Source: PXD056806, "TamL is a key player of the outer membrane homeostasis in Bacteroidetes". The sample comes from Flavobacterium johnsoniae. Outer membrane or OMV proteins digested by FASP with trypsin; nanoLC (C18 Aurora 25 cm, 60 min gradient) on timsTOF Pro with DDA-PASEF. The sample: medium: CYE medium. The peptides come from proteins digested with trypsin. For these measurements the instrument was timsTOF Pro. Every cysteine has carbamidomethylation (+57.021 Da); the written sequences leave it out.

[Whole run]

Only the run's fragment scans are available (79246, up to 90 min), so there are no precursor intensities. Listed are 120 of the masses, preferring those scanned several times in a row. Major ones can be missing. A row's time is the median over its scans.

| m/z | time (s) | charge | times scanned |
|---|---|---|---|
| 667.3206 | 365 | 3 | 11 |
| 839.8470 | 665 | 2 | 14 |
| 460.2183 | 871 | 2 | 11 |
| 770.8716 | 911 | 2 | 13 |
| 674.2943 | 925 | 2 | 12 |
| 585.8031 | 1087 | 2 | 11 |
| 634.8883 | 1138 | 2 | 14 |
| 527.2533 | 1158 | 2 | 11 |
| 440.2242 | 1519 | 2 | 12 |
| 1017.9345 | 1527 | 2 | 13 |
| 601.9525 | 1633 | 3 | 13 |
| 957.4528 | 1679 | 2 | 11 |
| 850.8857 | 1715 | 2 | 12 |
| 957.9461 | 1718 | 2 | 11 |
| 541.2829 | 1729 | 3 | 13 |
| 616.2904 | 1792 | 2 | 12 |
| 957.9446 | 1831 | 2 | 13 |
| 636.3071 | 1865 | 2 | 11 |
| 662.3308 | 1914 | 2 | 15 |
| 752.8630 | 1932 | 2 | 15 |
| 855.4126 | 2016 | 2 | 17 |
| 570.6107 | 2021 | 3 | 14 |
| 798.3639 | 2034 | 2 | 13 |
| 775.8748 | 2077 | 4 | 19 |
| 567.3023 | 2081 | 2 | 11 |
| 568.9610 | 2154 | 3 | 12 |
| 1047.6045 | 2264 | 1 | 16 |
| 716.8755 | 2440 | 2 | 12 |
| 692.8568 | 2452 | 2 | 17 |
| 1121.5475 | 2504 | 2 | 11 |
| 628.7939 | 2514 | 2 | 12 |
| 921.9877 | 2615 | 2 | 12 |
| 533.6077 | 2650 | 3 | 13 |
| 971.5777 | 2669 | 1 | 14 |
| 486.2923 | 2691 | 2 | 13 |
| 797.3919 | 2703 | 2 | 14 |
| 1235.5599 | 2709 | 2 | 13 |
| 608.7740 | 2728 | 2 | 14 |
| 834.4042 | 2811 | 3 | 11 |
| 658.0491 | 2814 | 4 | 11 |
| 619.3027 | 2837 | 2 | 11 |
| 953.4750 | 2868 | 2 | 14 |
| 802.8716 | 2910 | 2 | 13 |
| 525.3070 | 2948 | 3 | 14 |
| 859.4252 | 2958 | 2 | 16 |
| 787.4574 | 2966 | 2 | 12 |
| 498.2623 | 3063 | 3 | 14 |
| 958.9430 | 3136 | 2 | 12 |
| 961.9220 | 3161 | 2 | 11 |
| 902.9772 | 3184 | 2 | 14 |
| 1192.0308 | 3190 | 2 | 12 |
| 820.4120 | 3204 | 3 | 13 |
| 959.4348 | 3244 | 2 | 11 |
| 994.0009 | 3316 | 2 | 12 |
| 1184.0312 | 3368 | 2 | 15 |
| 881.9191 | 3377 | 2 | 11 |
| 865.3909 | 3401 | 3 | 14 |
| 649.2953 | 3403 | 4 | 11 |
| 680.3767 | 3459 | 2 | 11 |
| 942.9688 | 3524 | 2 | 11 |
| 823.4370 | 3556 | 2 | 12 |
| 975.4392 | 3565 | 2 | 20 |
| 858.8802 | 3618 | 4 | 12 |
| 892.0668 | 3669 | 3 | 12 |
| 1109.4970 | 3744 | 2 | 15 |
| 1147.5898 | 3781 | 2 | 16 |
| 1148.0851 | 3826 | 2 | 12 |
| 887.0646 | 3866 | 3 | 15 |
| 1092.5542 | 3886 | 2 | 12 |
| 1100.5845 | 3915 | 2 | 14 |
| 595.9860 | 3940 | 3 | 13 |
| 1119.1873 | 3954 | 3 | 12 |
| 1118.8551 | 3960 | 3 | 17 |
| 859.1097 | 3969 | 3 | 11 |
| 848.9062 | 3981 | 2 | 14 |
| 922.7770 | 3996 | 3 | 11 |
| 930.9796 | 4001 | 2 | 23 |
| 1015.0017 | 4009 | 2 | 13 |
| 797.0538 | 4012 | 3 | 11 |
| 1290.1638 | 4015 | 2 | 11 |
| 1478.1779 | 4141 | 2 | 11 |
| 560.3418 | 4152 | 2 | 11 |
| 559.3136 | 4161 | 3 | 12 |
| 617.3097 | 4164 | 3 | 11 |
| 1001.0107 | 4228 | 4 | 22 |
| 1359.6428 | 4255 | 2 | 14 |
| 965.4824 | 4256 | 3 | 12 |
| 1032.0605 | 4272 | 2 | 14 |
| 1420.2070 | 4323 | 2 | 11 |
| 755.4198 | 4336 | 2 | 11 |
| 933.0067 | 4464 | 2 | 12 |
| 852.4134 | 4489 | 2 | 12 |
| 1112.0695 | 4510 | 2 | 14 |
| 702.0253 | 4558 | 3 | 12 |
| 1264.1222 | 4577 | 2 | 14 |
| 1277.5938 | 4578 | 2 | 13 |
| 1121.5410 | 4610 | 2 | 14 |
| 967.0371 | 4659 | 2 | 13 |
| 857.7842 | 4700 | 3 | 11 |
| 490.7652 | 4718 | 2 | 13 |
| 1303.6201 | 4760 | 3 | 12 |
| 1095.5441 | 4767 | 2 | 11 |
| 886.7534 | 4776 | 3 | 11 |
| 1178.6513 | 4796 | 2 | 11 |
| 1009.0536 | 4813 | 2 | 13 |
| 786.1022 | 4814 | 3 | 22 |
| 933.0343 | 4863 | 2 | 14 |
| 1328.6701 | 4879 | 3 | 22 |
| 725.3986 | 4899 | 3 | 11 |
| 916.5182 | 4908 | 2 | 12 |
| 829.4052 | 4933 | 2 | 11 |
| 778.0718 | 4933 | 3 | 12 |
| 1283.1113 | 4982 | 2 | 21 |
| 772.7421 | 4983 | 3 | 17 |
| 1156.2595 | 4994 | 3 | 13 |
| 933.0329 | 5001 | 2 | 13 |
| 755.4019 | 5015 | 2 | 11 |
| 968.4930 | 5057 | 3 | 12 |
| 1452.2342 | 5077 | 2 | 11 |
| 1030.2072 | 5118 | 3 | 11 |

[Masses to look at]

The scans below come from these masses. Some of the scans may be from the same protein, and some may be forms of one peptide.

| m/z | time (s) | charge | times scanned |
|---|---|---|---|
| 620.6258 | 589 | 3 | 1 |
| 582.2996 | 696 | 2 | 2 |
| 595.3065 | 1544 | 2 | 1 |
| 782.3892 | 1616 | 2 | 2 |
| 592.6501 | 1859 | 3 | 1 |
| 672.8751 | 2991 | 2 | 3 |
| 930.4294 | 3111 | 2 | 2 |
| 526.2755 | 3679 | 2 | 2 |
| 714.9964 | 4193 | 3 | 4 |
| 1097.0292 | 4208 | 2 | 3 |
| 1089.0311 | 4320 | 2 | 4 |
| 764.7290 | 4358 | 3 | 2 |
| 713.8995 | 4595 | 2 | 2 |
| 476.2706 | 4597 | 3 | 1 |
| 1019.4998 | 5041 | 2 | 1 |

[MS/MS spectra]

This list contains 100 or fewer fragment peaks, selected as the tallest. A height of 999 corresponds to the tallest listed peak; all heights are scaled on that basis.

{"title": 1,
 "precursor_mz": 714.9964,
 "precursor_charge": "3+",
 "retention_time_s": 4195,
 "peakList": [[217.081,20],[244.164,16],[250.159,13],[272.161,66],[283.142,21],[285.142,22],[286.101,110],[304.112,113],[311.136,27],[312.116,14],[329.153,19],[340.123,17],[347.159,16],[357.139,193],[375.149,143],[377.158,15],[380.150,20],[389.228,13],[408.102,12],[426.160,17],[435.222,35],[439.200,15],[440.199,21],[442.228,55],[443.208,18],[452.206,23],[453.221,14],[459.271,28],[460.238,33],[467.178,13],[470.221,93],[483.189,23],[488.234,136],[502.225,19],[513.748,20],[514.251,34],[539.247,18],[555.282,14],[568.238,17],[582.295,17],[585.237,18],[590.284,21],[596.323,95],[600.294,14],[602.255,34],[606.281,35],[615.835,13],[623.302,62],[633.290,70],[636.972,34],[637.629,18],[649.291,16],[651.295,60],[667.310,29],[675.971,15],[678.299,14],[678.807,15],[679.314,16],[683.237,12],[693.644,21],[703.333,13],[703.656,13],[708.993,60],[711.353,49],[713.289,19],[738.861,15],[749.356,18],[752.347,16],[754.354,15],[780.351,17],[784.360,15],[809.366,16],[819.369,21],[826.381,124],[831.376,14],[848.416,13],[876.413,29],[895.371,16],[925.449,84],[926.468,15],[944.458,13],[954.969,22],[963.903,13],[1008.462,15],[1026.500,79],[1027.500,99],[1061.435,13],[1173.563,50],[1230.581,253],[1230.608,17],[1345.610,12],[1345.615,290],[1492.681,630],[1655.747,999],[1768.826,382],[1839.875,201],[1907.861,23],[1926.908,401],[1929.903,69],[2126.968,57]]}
Top hit: SESALYFDGFTVDDHGNIR
Confidence in the match: high
Not ruled out: -
Protein: Wza (wza, A5FN23)
Peak assignments:
y4: 459.271
y5: 596.323
y6: 711.353
y7: 826.381
y8: 925.449
y9: 1026.500
y9^2: 513.748
y10: 1173.563
y11: 1230.581
y12: 1345.615
y13: 1492.681
y14: 1655.747
y15: 1768.826
y16: 1839.875
y17: 1926.908
b2: 217.081
b3: 304.112
b4: 375.149
b5: 488.234
b6: 651.295
y7-NH3: 809.366
y14-H2O^2: 819.369
y15-NH3^2: 876.413
b3-H2O: 286.101
b4-H2O: 357.139
b5-H2O: 470.221
b6-H2O: 633.290
b7-H2O: 780.351
b8-H2O: 895.371
a4: 347.159
a5: 460.238
a6: 623.302
parent-H2O^3: 708.993
SAL internal: 272.161
YF-CO internal: 283.142
YF internal: 311.136
SALY internal: 435.222
YFDG internal: 483.189
LYFD internal: 539.247
y9 M+1: 1027.500

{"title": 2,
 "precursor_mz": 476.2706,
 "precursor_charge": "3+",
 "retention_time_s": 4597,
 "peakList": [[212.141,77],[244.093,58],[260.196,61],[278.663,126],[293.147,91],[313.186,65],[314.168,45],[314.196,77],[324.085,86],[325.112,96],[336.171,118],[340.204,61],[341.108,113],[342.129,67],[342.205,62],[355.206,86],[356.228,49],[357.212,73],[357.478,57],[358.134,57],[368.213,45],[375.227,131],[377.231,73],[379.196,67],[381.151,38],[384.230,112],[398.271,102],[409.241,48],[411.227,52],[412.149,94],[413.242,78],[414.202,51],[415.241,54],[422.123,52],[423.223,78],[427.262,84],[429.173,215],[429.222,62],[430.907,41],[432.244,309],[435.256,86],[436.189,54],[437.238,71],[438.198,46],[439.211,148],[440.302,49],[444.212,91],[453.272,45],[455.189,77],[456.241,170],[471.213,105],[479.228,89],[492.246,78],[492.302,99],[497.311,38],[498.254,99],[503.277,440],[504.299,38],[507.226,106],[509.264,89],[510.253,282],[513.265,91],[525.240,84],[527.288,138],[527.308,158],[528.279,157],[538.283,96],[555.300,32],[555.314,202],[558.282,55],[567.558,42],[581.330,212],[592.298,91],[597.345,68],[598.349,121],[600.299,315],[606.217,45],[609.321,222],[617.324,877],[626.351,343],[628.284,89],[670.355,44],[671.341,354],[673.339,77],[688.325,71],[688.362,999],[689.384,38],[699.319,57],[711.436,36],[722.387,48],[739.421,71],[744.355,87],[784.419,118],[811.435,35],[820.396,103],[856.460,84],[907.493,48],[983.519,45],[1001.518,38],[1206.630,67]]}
Top hit: VNVLEAIANAGDIK
Confidence in the match: high
Not ruled out: -
Protein: Wza (wza, A5FN23)
Peak assignments:
y2: 260.196
y3: 375.227
y4: 432.244
y5: 503.277
y6: 617.324
y7: 688.362
y10: 1001.518
b3: 313.186
b5: 555.314
b6: 626.351
b7: 739.421
y3-H2O: 357.212
y6-NH3: 600.299
y7-H2O: 670.355
y7-NH3: 671.341
y7-NH3^2: 336.171
y8-NH3: 784.419
y10-H2O: 983.519
b4-NH3: 409.241
b5-NH3: 538.283
b6-NH3: 609.321
b9-NH3: 907.493
a7: 711.436
AGD internal: 244.093
NAGD internal: 358.134
NVLE internal: 456.241

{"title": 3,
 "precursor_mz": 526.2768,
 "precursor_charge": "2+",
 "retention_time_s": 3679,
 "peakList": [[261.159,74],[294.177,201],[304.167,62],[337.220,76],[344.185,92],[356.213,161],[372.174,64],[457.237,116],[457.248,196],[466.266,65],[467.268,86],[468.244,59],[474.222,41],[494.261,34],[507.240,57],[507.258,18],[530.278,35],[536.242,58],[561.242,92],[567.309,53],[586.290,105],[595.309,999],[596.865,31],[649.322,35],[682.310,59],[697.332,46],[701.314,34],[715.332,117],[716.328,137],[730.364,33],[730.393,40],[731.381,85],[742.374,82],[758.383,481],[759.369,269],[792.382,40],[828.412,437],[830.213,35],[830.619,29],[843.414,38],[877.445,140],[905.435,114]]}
Top hit: no reliable match

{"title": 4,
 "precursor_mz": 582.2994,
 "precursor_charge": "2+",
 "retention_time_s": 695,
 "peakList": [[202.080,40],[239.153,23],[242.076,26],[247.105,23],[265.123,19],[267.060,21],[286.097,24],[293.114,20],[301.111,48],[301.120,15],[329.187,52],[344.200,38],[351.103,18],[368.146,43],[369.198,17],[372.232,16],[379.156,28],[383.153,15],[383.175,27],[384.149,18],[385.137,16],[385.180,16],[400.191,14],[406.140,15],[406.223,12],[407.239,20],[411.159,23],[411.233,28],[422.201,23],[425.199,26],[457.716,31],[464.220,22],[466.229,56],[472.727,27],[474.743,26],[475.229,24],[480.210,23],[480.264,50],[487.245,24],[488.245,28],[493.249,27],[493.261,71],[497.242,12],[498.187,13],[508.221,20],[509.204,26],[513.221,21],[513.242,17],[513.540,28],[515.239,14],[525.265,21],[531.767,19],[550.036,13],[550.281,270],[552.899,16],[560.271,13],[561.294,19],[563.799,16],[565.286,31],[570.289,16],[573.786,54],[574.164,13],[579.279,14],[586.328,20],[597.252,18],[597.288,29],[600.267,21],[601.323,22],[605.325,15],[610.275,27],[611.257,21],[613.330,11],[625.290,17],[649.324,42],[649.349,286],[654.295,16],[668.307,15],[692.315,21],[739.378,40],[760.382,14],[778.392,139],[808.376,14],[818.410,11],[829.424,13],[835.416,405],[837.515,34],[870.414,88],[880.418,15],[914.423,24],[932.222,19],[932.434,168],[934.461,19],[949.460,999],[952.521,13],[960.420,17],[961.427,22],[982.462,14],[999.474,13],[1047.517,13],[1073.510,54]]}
Top hit: TINGEVGSTGTK
Confidence in the match: high
Not ruled out: -
Protein: Wza (wza, A5FN23)
Peak assignments:
y4: 406.223
y5: 493.261
y6: 550.281
y7: 649.349
y8: 778.392
y9: 835.416
y10: 949.460
y10^2: 475.229
y11^2: 531.767
b3: 329.187
b5: 515.239
y8-H2O: 760.382
y10-NH3: 932.434
y10-H2O^2: 466.229
b5-H2O: 497.242
b6-NH3: 597.288
b11-H2O: 999.474
parent-NH3^2: 573.786
NGE internal: 301.111

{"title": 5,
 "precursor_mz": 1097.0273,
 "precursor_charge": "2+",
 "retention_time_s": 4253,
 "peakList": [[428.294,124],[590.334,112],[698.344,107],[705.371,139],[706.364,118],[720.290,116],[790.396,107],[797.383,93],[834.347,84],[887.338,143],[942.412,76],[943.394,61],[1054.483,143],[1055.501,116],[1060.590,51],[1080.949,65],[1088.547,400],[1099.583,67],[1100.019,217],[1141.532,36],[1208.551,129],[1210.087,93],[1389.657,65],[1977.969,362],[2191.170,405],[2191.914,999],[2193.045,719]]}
Top hit: QSPTGVQM[Oxidation]NSIDLTDVNVMK
Confidence in the match: low
Not ruled out: -
Protein: Wza (wza, A5FN23), if the peptide is right
Peak assignments:
y5: 590.334
y6: 705.371
y18: 1977.969
b7: 698.344
b9-NH3: 942.412
b11-H2O: 1141.532
parent: 2193.045

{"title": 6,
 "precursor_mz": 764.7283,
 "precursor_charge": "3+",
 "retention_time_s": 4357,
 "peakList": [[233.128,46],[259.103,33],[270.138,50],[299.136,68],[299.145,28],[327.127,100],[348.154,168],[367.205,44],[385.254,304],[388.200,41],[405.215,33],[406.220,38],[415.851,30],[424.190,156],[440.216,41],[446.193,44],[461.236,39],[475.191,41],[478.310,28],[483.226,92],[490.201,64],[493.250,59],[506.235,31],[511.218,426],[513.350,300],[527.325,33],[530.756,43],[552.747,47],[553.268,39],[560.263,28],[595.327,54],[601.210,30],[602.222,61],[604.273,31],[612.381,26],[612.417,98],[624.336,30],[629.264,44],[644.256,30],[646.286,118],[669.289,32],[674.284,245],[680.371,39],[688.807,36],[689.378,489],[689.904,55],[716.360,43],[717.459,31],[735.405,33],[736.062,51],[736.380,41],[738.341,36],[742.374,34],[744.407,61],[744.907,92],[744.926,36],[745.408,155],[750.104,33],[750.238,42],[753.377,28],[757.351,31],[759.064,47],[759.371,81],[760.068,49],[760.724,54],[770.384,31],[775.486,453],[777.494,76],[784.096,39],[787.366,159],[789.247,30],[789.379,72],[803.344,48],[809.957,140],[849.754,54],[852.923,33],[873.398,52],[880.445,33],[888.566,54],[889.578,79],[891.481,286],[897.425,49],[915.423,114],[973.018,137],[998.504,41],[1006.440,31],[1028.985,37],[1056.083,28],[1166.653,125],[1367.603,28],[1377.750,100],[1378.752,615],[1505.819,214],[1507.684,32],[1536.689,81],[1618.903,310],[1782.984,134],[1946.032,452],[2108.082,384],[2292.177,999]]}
Top hit: SPYYYLQPNDYIYVKPLR
Confidence in the match: high
Not ruled out: -
Protein: Wza (wza, A5FN23)
Peak assignments:
y3: 385.254
y4: 513.350
y5: 612.417
y6: 775.486
y7: 888.566
y9: 1166.653
y11: 1377.750
y11^2: 689.378
y12: 1505.819
y13: 1618.903
y13^2: 809.957
y14^2: 891.481
y15^2: 973.018
y16: 2108.082
b3: 348.154
b4: 511.218
b5: 674.284
b6: 787.366
b7: 915.423
y11-H2O^2: 680.371
y12-H2O^2: 744.407
a4: 483.226
a5: 646.286
a6: 759.371
parent: 2292.177
PND internal: 327.127
YLQ internal: 405.215
YYL internal: 440.216
y12-H2O^2 M+1: 744.907
y12-H2O^2 M+2: 745.408

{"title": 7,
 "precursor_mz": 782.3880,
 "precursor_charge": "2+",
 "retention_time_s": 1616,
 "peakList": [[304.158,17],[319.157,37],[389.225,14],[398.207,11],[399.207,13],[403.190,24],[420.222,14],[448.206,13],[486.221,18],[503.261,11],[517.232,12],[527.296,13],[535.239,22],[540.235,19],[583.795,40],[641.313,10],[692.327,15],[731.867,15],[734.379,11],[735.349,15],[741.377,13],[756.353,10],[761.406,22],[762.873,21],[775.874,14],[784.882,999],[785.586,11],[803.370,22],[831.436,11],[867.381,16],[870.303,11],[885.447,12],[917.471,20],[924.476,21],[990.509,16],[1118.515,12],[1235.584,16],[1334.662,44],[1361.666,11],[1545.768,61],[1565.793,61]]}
Top hit: TQVSSHYIISEN[Deamidated]GK
Confidence in the match: medium
Not ruled out: -
Protein: N-acetylmuramoyl-L-alanine amidase (SAMN05444388_102522, A0A1M5JGJ9), if the peptide is right
Peak assignments:
y3: 319.157
y4: 448.206
y5: 535.239
y7: 761.406
y8: 924.476
y11: 1235.584
y12: 1334.662
y13^2: 731.867
b7: 803.370
y5-H2O: 517.232
b4-H2O: 398.207
b5-NH3: 486.221

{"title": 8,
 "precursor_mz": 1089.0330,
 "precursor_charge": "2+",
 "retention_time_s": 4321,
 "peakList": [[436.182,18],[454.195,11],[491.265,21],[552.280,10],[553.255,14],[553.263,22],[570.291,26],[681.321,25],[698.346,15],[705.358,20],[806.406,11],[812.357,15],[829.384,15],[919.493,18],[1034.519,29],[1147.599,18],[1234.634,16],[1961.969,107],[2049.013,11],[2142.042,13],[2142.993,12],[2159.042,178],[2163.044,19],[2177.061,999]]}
Top hit: QSPTGVQMNSIDLTDVNVMK
Confidence in the match: high
Not ruled out: -
Protein: Wza (wza, A5FN23)
Peak assignments:
y4: 491.265
y6: 705.358
y7: 806.406
y8: 919.493
y9: 1034.519
y10: 1147.599
y11: 1234.634
y18: 1961.969
y19: 2049.013
b6: 570.291
b7: 698.346
b8: 829.384
b5-NH3: 454.195
b6-H2O: 552.280
b6-NH3: 553.263
b7-NH3: 681.321
b8-NH3: 812.357
parent: 2177.061

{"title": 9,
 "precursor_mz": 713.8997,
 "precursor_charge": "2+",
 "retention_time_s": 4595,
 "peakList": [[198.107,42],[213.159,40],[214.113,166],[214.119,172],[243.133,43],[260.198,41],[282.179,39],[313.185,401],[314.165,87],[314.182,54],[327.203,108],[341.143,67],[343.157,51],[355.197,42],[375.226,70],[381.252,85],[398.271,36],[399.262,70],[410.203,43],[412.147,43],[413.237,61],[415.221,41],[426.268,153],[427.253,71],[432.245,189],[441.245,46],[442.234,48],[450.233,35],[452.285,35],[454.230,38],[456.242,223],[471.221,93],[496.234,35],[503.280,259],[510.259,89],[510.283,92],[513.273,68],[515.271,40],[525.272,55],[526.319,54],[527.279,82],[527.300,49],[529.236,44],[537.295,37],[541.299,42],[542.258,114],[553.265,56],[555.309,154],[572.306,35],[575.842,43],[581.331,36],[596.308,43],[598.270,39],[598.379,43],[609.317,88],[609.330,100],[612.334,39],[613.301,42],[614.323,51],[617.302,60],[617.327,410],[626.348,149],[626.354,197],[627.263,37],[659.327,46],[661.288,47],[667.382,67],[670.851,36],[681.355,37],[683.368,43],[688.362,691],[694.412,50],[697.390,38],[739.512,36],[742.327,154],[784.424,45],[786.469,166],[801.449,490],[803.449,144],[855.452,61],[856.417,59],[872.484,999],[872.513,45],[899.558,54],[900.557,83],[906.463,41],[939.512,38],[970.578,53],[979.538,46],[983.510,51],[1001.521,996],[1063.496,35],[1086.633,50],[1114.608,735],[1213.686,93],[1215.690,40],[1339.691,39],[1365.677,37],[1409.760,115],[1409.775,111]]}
The same neutral mass as scan 2, in a different charge state and at about the same time. Shared peaks include that scan's b6, y2, y3, y4, y5, y6, y7 and y10.
Top hit: VNVLEAIANAGDIK
Confidence in the match: high
Not ruled out: -
Protein: Wza (wza, A5FN23)
Peak assignments:
y2: 260.198
y3: 375.226
y4: 432.245
y5: 503.280
y6: 617.327
y7: 688.362
y8: 801.449
y9: 872.484
y10: 1001.521
y11: 1114.608
y12: 1213.686
b2: 214.119
b3: 313.185
b4: 426.268
b5: 555.309
b6: 626.348
y4-NH3: 415.221
y8-NH3: 784.424
y9-NH3: 855.452
y10-H2O: 983.510
b5-H2O: 537.295
b6-NH3: 609.330
VL internal: 213.159
LE internal: 243.133
NVL internal: 327.203
VLEA internal: 413.237
LEAI internal: 427.253
NVLE internal: 456.242

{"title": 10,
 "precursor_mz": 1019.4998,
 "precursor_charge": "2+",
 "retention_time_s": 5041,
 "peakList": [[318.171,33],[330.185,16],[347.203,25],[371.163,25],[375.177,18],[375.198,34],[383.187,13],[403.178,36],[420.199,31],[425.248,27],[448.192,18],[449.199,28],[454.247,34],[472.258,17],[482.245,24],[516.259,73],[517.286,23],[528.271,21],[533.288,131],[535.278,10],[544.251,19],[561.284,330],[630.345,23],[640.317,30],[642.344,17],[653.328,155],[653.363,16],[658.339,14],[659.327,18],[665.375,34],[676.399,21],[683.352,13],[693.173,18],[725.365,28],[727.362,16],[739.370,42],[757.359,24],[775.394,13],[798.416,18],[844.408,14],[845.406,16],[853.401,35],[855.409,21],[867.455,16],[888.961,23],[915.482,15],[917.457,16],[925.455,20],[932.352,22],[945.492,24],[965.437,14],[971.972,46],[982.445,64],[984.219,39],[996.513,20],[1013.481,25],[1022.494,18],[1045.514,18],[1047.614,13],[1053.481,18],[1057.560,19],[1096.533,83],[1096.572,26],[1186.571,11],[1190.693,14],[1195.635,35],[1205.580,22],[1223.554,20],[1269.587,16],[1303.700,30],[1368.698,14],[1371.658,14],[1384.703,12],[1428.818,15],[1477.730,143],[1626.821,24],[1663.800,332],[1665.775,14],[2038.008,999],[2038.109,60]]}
Top hit: GFGIWPDAVLEEAPFDFK
Confidence in the match: high
Not ruled out: -
Protein: N-acetylmuramoyl-L-alanine amidase (SAMN05444388_102522, A0A1M5JGJ9)
Peak assignments:
y5: 653.328
y7: 853.401
y8: 982.445
y13: 1477.730
y13^2: 739.370
y14: 1663.800
y15^2: 888.961
y16^2: 917.457
b4: 375.198
b5: 561.284
b6: 658.339
b8: 844.408
y8-NH3: 965.437
b6-H2O: 640.317
b9-H2O: 925.455
a5: 533.288
a6: 630.345
parent: 2038.008
GIWP internal: 454.247

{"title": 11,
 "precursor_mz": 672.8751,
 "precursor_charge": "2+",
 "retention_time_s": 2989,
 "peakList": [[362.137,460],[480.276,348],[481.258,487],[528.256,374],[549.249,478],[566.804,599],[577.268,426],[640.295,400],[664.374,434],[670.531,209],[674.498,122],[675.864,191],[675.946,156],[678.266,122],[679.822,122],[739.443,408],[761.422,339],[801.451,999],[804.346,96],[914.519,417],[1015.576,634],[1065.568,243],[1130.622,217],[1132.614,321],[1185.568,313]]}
Top hit: TIDTIYSIYKK
Confidence in the match: fairly high
Not ruled out: -
Protein: N-acetylmuramoyl-L-alanine amidase (SAMN05444388_102522, A0A1M5JGJ9)
Peak assignments:
y6: 801.451
y7: 914.519
y8: 1015.576
y9: 1130.622

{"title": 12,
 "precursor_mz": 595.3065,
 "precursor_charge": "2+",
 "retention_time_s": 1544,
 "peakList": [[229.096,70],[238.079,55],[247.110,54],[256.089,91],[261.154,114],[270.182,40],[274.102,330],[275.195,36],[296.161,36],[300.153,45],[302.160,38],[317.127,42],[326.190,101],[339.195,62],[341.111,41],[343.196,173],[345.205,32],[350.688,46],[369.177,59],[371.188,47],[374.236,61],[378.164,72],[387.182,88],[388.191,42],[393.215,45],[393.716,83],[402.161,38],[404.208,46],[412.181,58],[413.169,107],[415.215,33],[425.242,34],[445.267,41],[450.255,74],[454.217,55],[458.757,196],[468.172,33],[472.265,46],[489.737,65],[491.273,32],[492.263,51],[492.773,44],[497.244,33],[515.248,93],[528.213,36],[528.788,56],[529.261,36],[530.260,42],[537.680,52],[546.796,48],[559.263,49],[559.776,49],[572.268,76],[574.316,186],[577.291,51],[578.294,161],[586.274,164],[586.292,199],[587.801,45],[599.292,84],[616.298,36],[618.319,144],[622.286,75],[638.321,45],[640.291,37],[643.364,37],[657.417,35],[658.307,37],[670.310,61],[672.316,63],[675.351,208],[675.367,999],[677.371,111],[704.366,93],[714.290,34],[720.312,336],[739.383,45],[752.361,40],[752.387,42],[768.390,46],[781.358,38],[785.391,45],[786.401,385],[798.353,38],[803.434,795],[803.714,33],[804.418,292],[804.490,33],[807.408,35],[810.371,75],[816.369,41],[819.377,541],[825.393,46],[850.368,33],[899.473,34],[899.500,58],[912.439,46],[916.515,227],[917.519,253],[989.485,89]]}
Top hit: DGTLQTEALNK
Confidence in the match: high
Not ruled out: -
Protein: Uncharacterized metal-binding protein YceD, DUF177 family (SAMN05444388_111147, A0A1M5TIU1)
Peak assignments:
y2: 261.154
y3: 374.236
y5: 574.316
y6: 675.367
y7: 803.434
y8: 916.515
y8^2: 458.757
b3: 274.102
b4: 387.182
b5: 515.248
b6: 616.298
b8: 816.369
y7-NH3: 786.401
y7-H2O^2: 393.215
y8-NH3: 899.473
y10-H2O^2: 528.788
b3-H2O: 256.089
b4-H2O: 369.177
b5-H2O: 497.244
b8-H2O: 798.353
b9-NH3: 912.439
parent-H2O^2: 586.292
TLQ internal: 343.196
TEAL internal: 415.215
y8 M+1: 917.519

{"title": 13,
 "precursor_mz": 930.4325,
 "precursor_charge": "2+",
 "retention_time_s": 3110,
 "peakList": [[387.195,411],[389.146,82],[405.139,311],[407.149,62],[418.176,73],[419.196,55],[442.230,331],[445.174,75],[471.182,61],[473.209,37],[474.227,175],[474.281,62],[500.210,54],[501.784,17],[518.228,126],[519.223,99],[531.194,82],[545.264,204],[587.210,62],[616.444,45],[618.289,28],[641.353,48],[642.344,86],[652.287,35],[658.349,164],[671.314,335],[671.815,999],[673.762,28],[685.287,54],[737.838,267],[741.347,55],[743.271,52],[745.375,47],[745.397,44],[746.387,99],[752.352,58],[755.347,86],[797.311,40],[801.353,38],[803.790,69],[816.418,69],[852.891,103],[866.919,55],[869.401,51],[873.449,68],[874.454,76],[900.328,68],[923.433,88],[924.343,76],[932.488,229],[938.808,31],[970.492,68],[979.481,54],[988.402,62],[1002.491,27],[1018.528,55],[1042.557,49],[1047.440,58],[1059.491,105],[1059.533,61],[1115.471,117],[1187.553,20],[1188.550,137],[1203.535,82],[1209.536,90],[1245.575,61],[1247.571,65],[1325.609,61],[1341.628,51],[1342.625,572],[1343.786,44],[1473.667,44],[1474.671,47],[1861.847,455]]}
Top hit: ASIDMPGQGEGASLASPDR via the M+1 peak
Confidence in the match: fairly high
Not ruled out: -
Protein: Outer membrane protein TolC (SAMN05444388_102476, A0A1M5JCZ8)
Peak assignments:
y4: 474.227
y5: 545.264
y6: 658.349
y7: 745.375
y8: 816.418
y9: 873.449
y10: 1002.491
y11: 1059.491
y12: 1187.553
y14: 1341.628
y14^2: 671.314
b4: 387.195
b5: 518.228
b5-H2O: 500.210
y14^2 M+1: 671.815
y9 M+1: 874.454
y12 M+1: 1188.550
y14 M+1: 1342.625

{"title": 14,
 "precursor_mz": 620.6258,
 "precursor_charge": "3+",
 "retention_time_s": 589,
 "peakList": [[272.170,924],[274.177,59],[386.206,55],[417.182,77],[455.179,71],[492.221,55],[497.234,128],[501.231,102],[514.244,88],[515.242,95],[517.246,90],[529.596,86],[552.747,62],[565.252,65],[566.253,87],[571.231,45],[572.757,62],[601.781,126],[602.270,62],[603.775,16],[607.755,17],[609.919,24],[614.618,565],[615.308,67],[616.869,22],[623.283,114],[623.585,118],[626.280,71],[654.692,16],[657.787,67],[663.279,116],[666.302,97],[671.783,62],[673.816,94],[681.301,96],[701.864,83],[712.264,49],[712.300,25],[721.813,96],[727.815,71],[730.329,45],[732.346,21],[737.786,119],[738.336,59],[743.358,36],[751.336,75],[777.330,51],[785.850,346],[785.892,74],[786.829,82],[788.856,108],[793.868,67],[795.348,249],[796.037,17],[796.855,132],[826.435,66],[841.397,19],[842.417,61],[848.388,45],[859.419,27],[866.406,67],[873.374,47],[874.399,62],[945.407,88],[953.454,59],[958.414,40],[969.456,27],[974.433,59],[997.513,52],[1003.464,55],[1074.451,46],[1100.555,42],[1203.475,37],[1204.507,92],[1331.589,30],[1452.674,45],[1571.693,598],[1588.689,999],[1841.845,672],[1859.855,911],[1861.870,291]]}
Top hit: EQKEESKQEEDIDPR
Confidence in the match: fairly high
Not ruled out: -
Protein: Uncharacterized metal-binding protein YceD, DUF177 family (SAMN05444388_111147, A0A1M5TIU1)
Peak assignments:
y2: 272.170
y5: 615.308
y8^2: 501.231
b3: 386.206
b4: 515.242
b7: 859.419
b10^2: 623.283
b13: 1588.689
y8-H2O^2: 492.221
b4-H2O: 497.234
b5-H2O: 626.280
b7-H2O: 841.397
b8-H2O: 969.456
b11-H2O^2: 671.783
b13-NH3: 1571.693
b13-H2O^2: 785.850
parent-H2O^3: 614.618
parent: 1859.855

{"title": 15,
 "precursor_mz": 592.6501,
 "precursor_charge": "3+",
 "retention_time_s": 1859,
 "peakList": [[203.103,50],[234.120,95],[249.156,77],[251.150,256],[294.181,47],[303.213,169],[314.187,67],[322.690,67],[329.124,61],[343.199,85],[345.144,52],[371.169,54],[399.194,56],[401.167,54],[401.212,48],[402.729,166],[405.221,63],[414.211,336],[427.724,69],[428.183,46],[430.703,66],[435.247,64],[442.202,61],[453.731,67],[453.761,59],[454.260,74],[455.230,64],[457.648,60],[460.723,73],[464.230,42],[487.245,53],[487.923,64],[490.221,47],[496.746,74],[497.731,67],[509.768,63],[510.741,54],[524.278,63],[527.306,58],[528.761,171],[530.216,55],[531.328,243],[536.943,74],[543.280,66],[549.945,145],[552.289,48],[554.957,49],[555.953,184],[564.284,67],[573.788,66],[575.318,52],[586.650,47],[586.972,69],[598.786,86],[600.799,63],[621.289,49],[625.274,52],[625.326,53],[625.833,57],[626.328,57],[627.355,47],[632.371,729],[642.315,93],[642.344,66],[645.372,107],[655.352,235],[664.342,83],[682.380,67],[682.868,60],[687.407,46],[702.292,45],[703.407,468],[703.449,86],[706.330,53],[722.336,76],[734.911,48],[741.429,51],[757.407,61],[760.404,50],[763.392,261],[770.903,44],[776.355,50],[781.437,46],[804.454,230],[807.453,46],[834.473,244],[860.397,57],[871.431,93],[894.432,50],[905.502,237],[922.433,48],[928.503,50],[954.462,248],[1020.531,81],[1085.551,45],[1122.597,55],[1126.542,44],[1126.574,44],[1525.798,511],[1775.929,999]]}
Top hit: LHYIQTDTTATLDRK
Confidence in the match: high
Not ruled out: -
Protein: N-acetylmuramoyl-L-alanine amidase (SAMN05444388_102522, A0A1M5JGJ9)
Peak assignments:
y2: 303.213
y4: 531.328
y5: 632.371
y6: 703.407
y7: 804.454
y7^2: 402.729
y8: 905.502
y9: 1020.531
y11^2: 625.326
y13: 1525.798
y13^2: 763.392
b2: 251.150
b3: 414.211
b4: 527.306
b5: 655.352
b7: 871.431
y3-NH3: 401.212
y6-H2O^2: 343.199
y10-H2O^2: 552.289
b8-H2O: 954.462
b9-NH3^2: 528.761
b10-H2O: 1126.542
parent-H2O^3: 586.650
parent-NH3^3: 586.972
parent: 1775.929
TT internal: 203.103
y11^2 M+1: 625.833

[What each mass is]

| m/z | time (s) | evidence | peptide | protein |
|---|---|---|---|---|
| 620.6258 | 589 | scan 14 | EQKEESKQEEDIDPR | Uncharacterized metal-binding protein YceD, DUF177 family (A0A1M5TIU1) |
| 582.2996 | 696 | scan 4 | TINGEVGSTGTK | wza |
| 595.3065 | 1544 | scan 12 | DGTLQTEALNK | Uncharacterized metal-binding protein YceD, DUF177 family (A0A1M5TIU1) |
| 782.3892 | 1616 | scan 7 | TQVSSHYIISEN[Deamidated]GK (uncertain) | N-acetylmuramoyl-L-alanine amidase (A0A1M5JGJ9), if the peptide is right |
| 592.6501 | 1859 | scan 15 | LHYIQTDTTATLDRK | N-acetylmuramoyl-L-alanine amidase (A0A1M5JGJ9) |
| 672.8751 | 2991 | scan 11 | TIDTIYSIYKK | N-acetylmuramoyl-L-alanine amidase (A0A1M5JGJ9) |
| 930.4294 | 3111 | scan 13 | ASIDMPGQGEGASLASPDR via the M+1 peak | Outer membrane protein TolC (A0A1M5JCZ8) |
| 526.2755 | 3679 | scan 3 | unlabelled | - |
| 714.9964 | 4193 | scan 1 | SESALYFDGFTVDDHGNIR | wza |
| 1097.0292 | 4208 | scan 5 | QSPTGVQM[Oxidation]NSIDLTDVNVMK (uncertain) | wza, if the peptide is right |
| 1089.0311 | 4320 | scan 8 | QSPTGVQMNSIDLTDVNVMK | wza |
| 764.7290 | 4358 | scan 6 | SPYYYLQPNDYIYVKPLR | wza |
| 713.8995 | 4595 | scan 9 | VNVLEAIANAGDIK | wza |
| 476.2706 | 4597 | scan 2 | VNVLEAIANAGDIK | wza |
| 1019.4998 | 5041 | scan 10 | GFGIWPDAVLEEAPFDFK | N-acetylmuramoyl-L-alanine amidase (A0A1M5JGJ9) |

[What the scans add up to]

- Scans 1, 2, 4, 6, 8 and 9: 5 peptides of Wza (wza, A5FN23). These scans cover residues 83-101, 149-160, 167-180 and 193-230 of its 263 residues. Scan 5 may belong here too.
- Scans 10, 11 and 15: 3 peptides of N-acetylmuramoyl-L-alanine amidase (SAMN05444388_102522, A0A1M5JGJ9). These scans cover residues 232-249 and 273-298 of its 301 residues. Scan 7 may belong here too.
- Scans 12 and 14: 2 peptides of Uncharacterized metal-binding protein YceD, DUF177 family (SAMN05444388_111147, A0A1M5TIU1). These scans cover residues 137-147 and 155-169 of its 180 residues.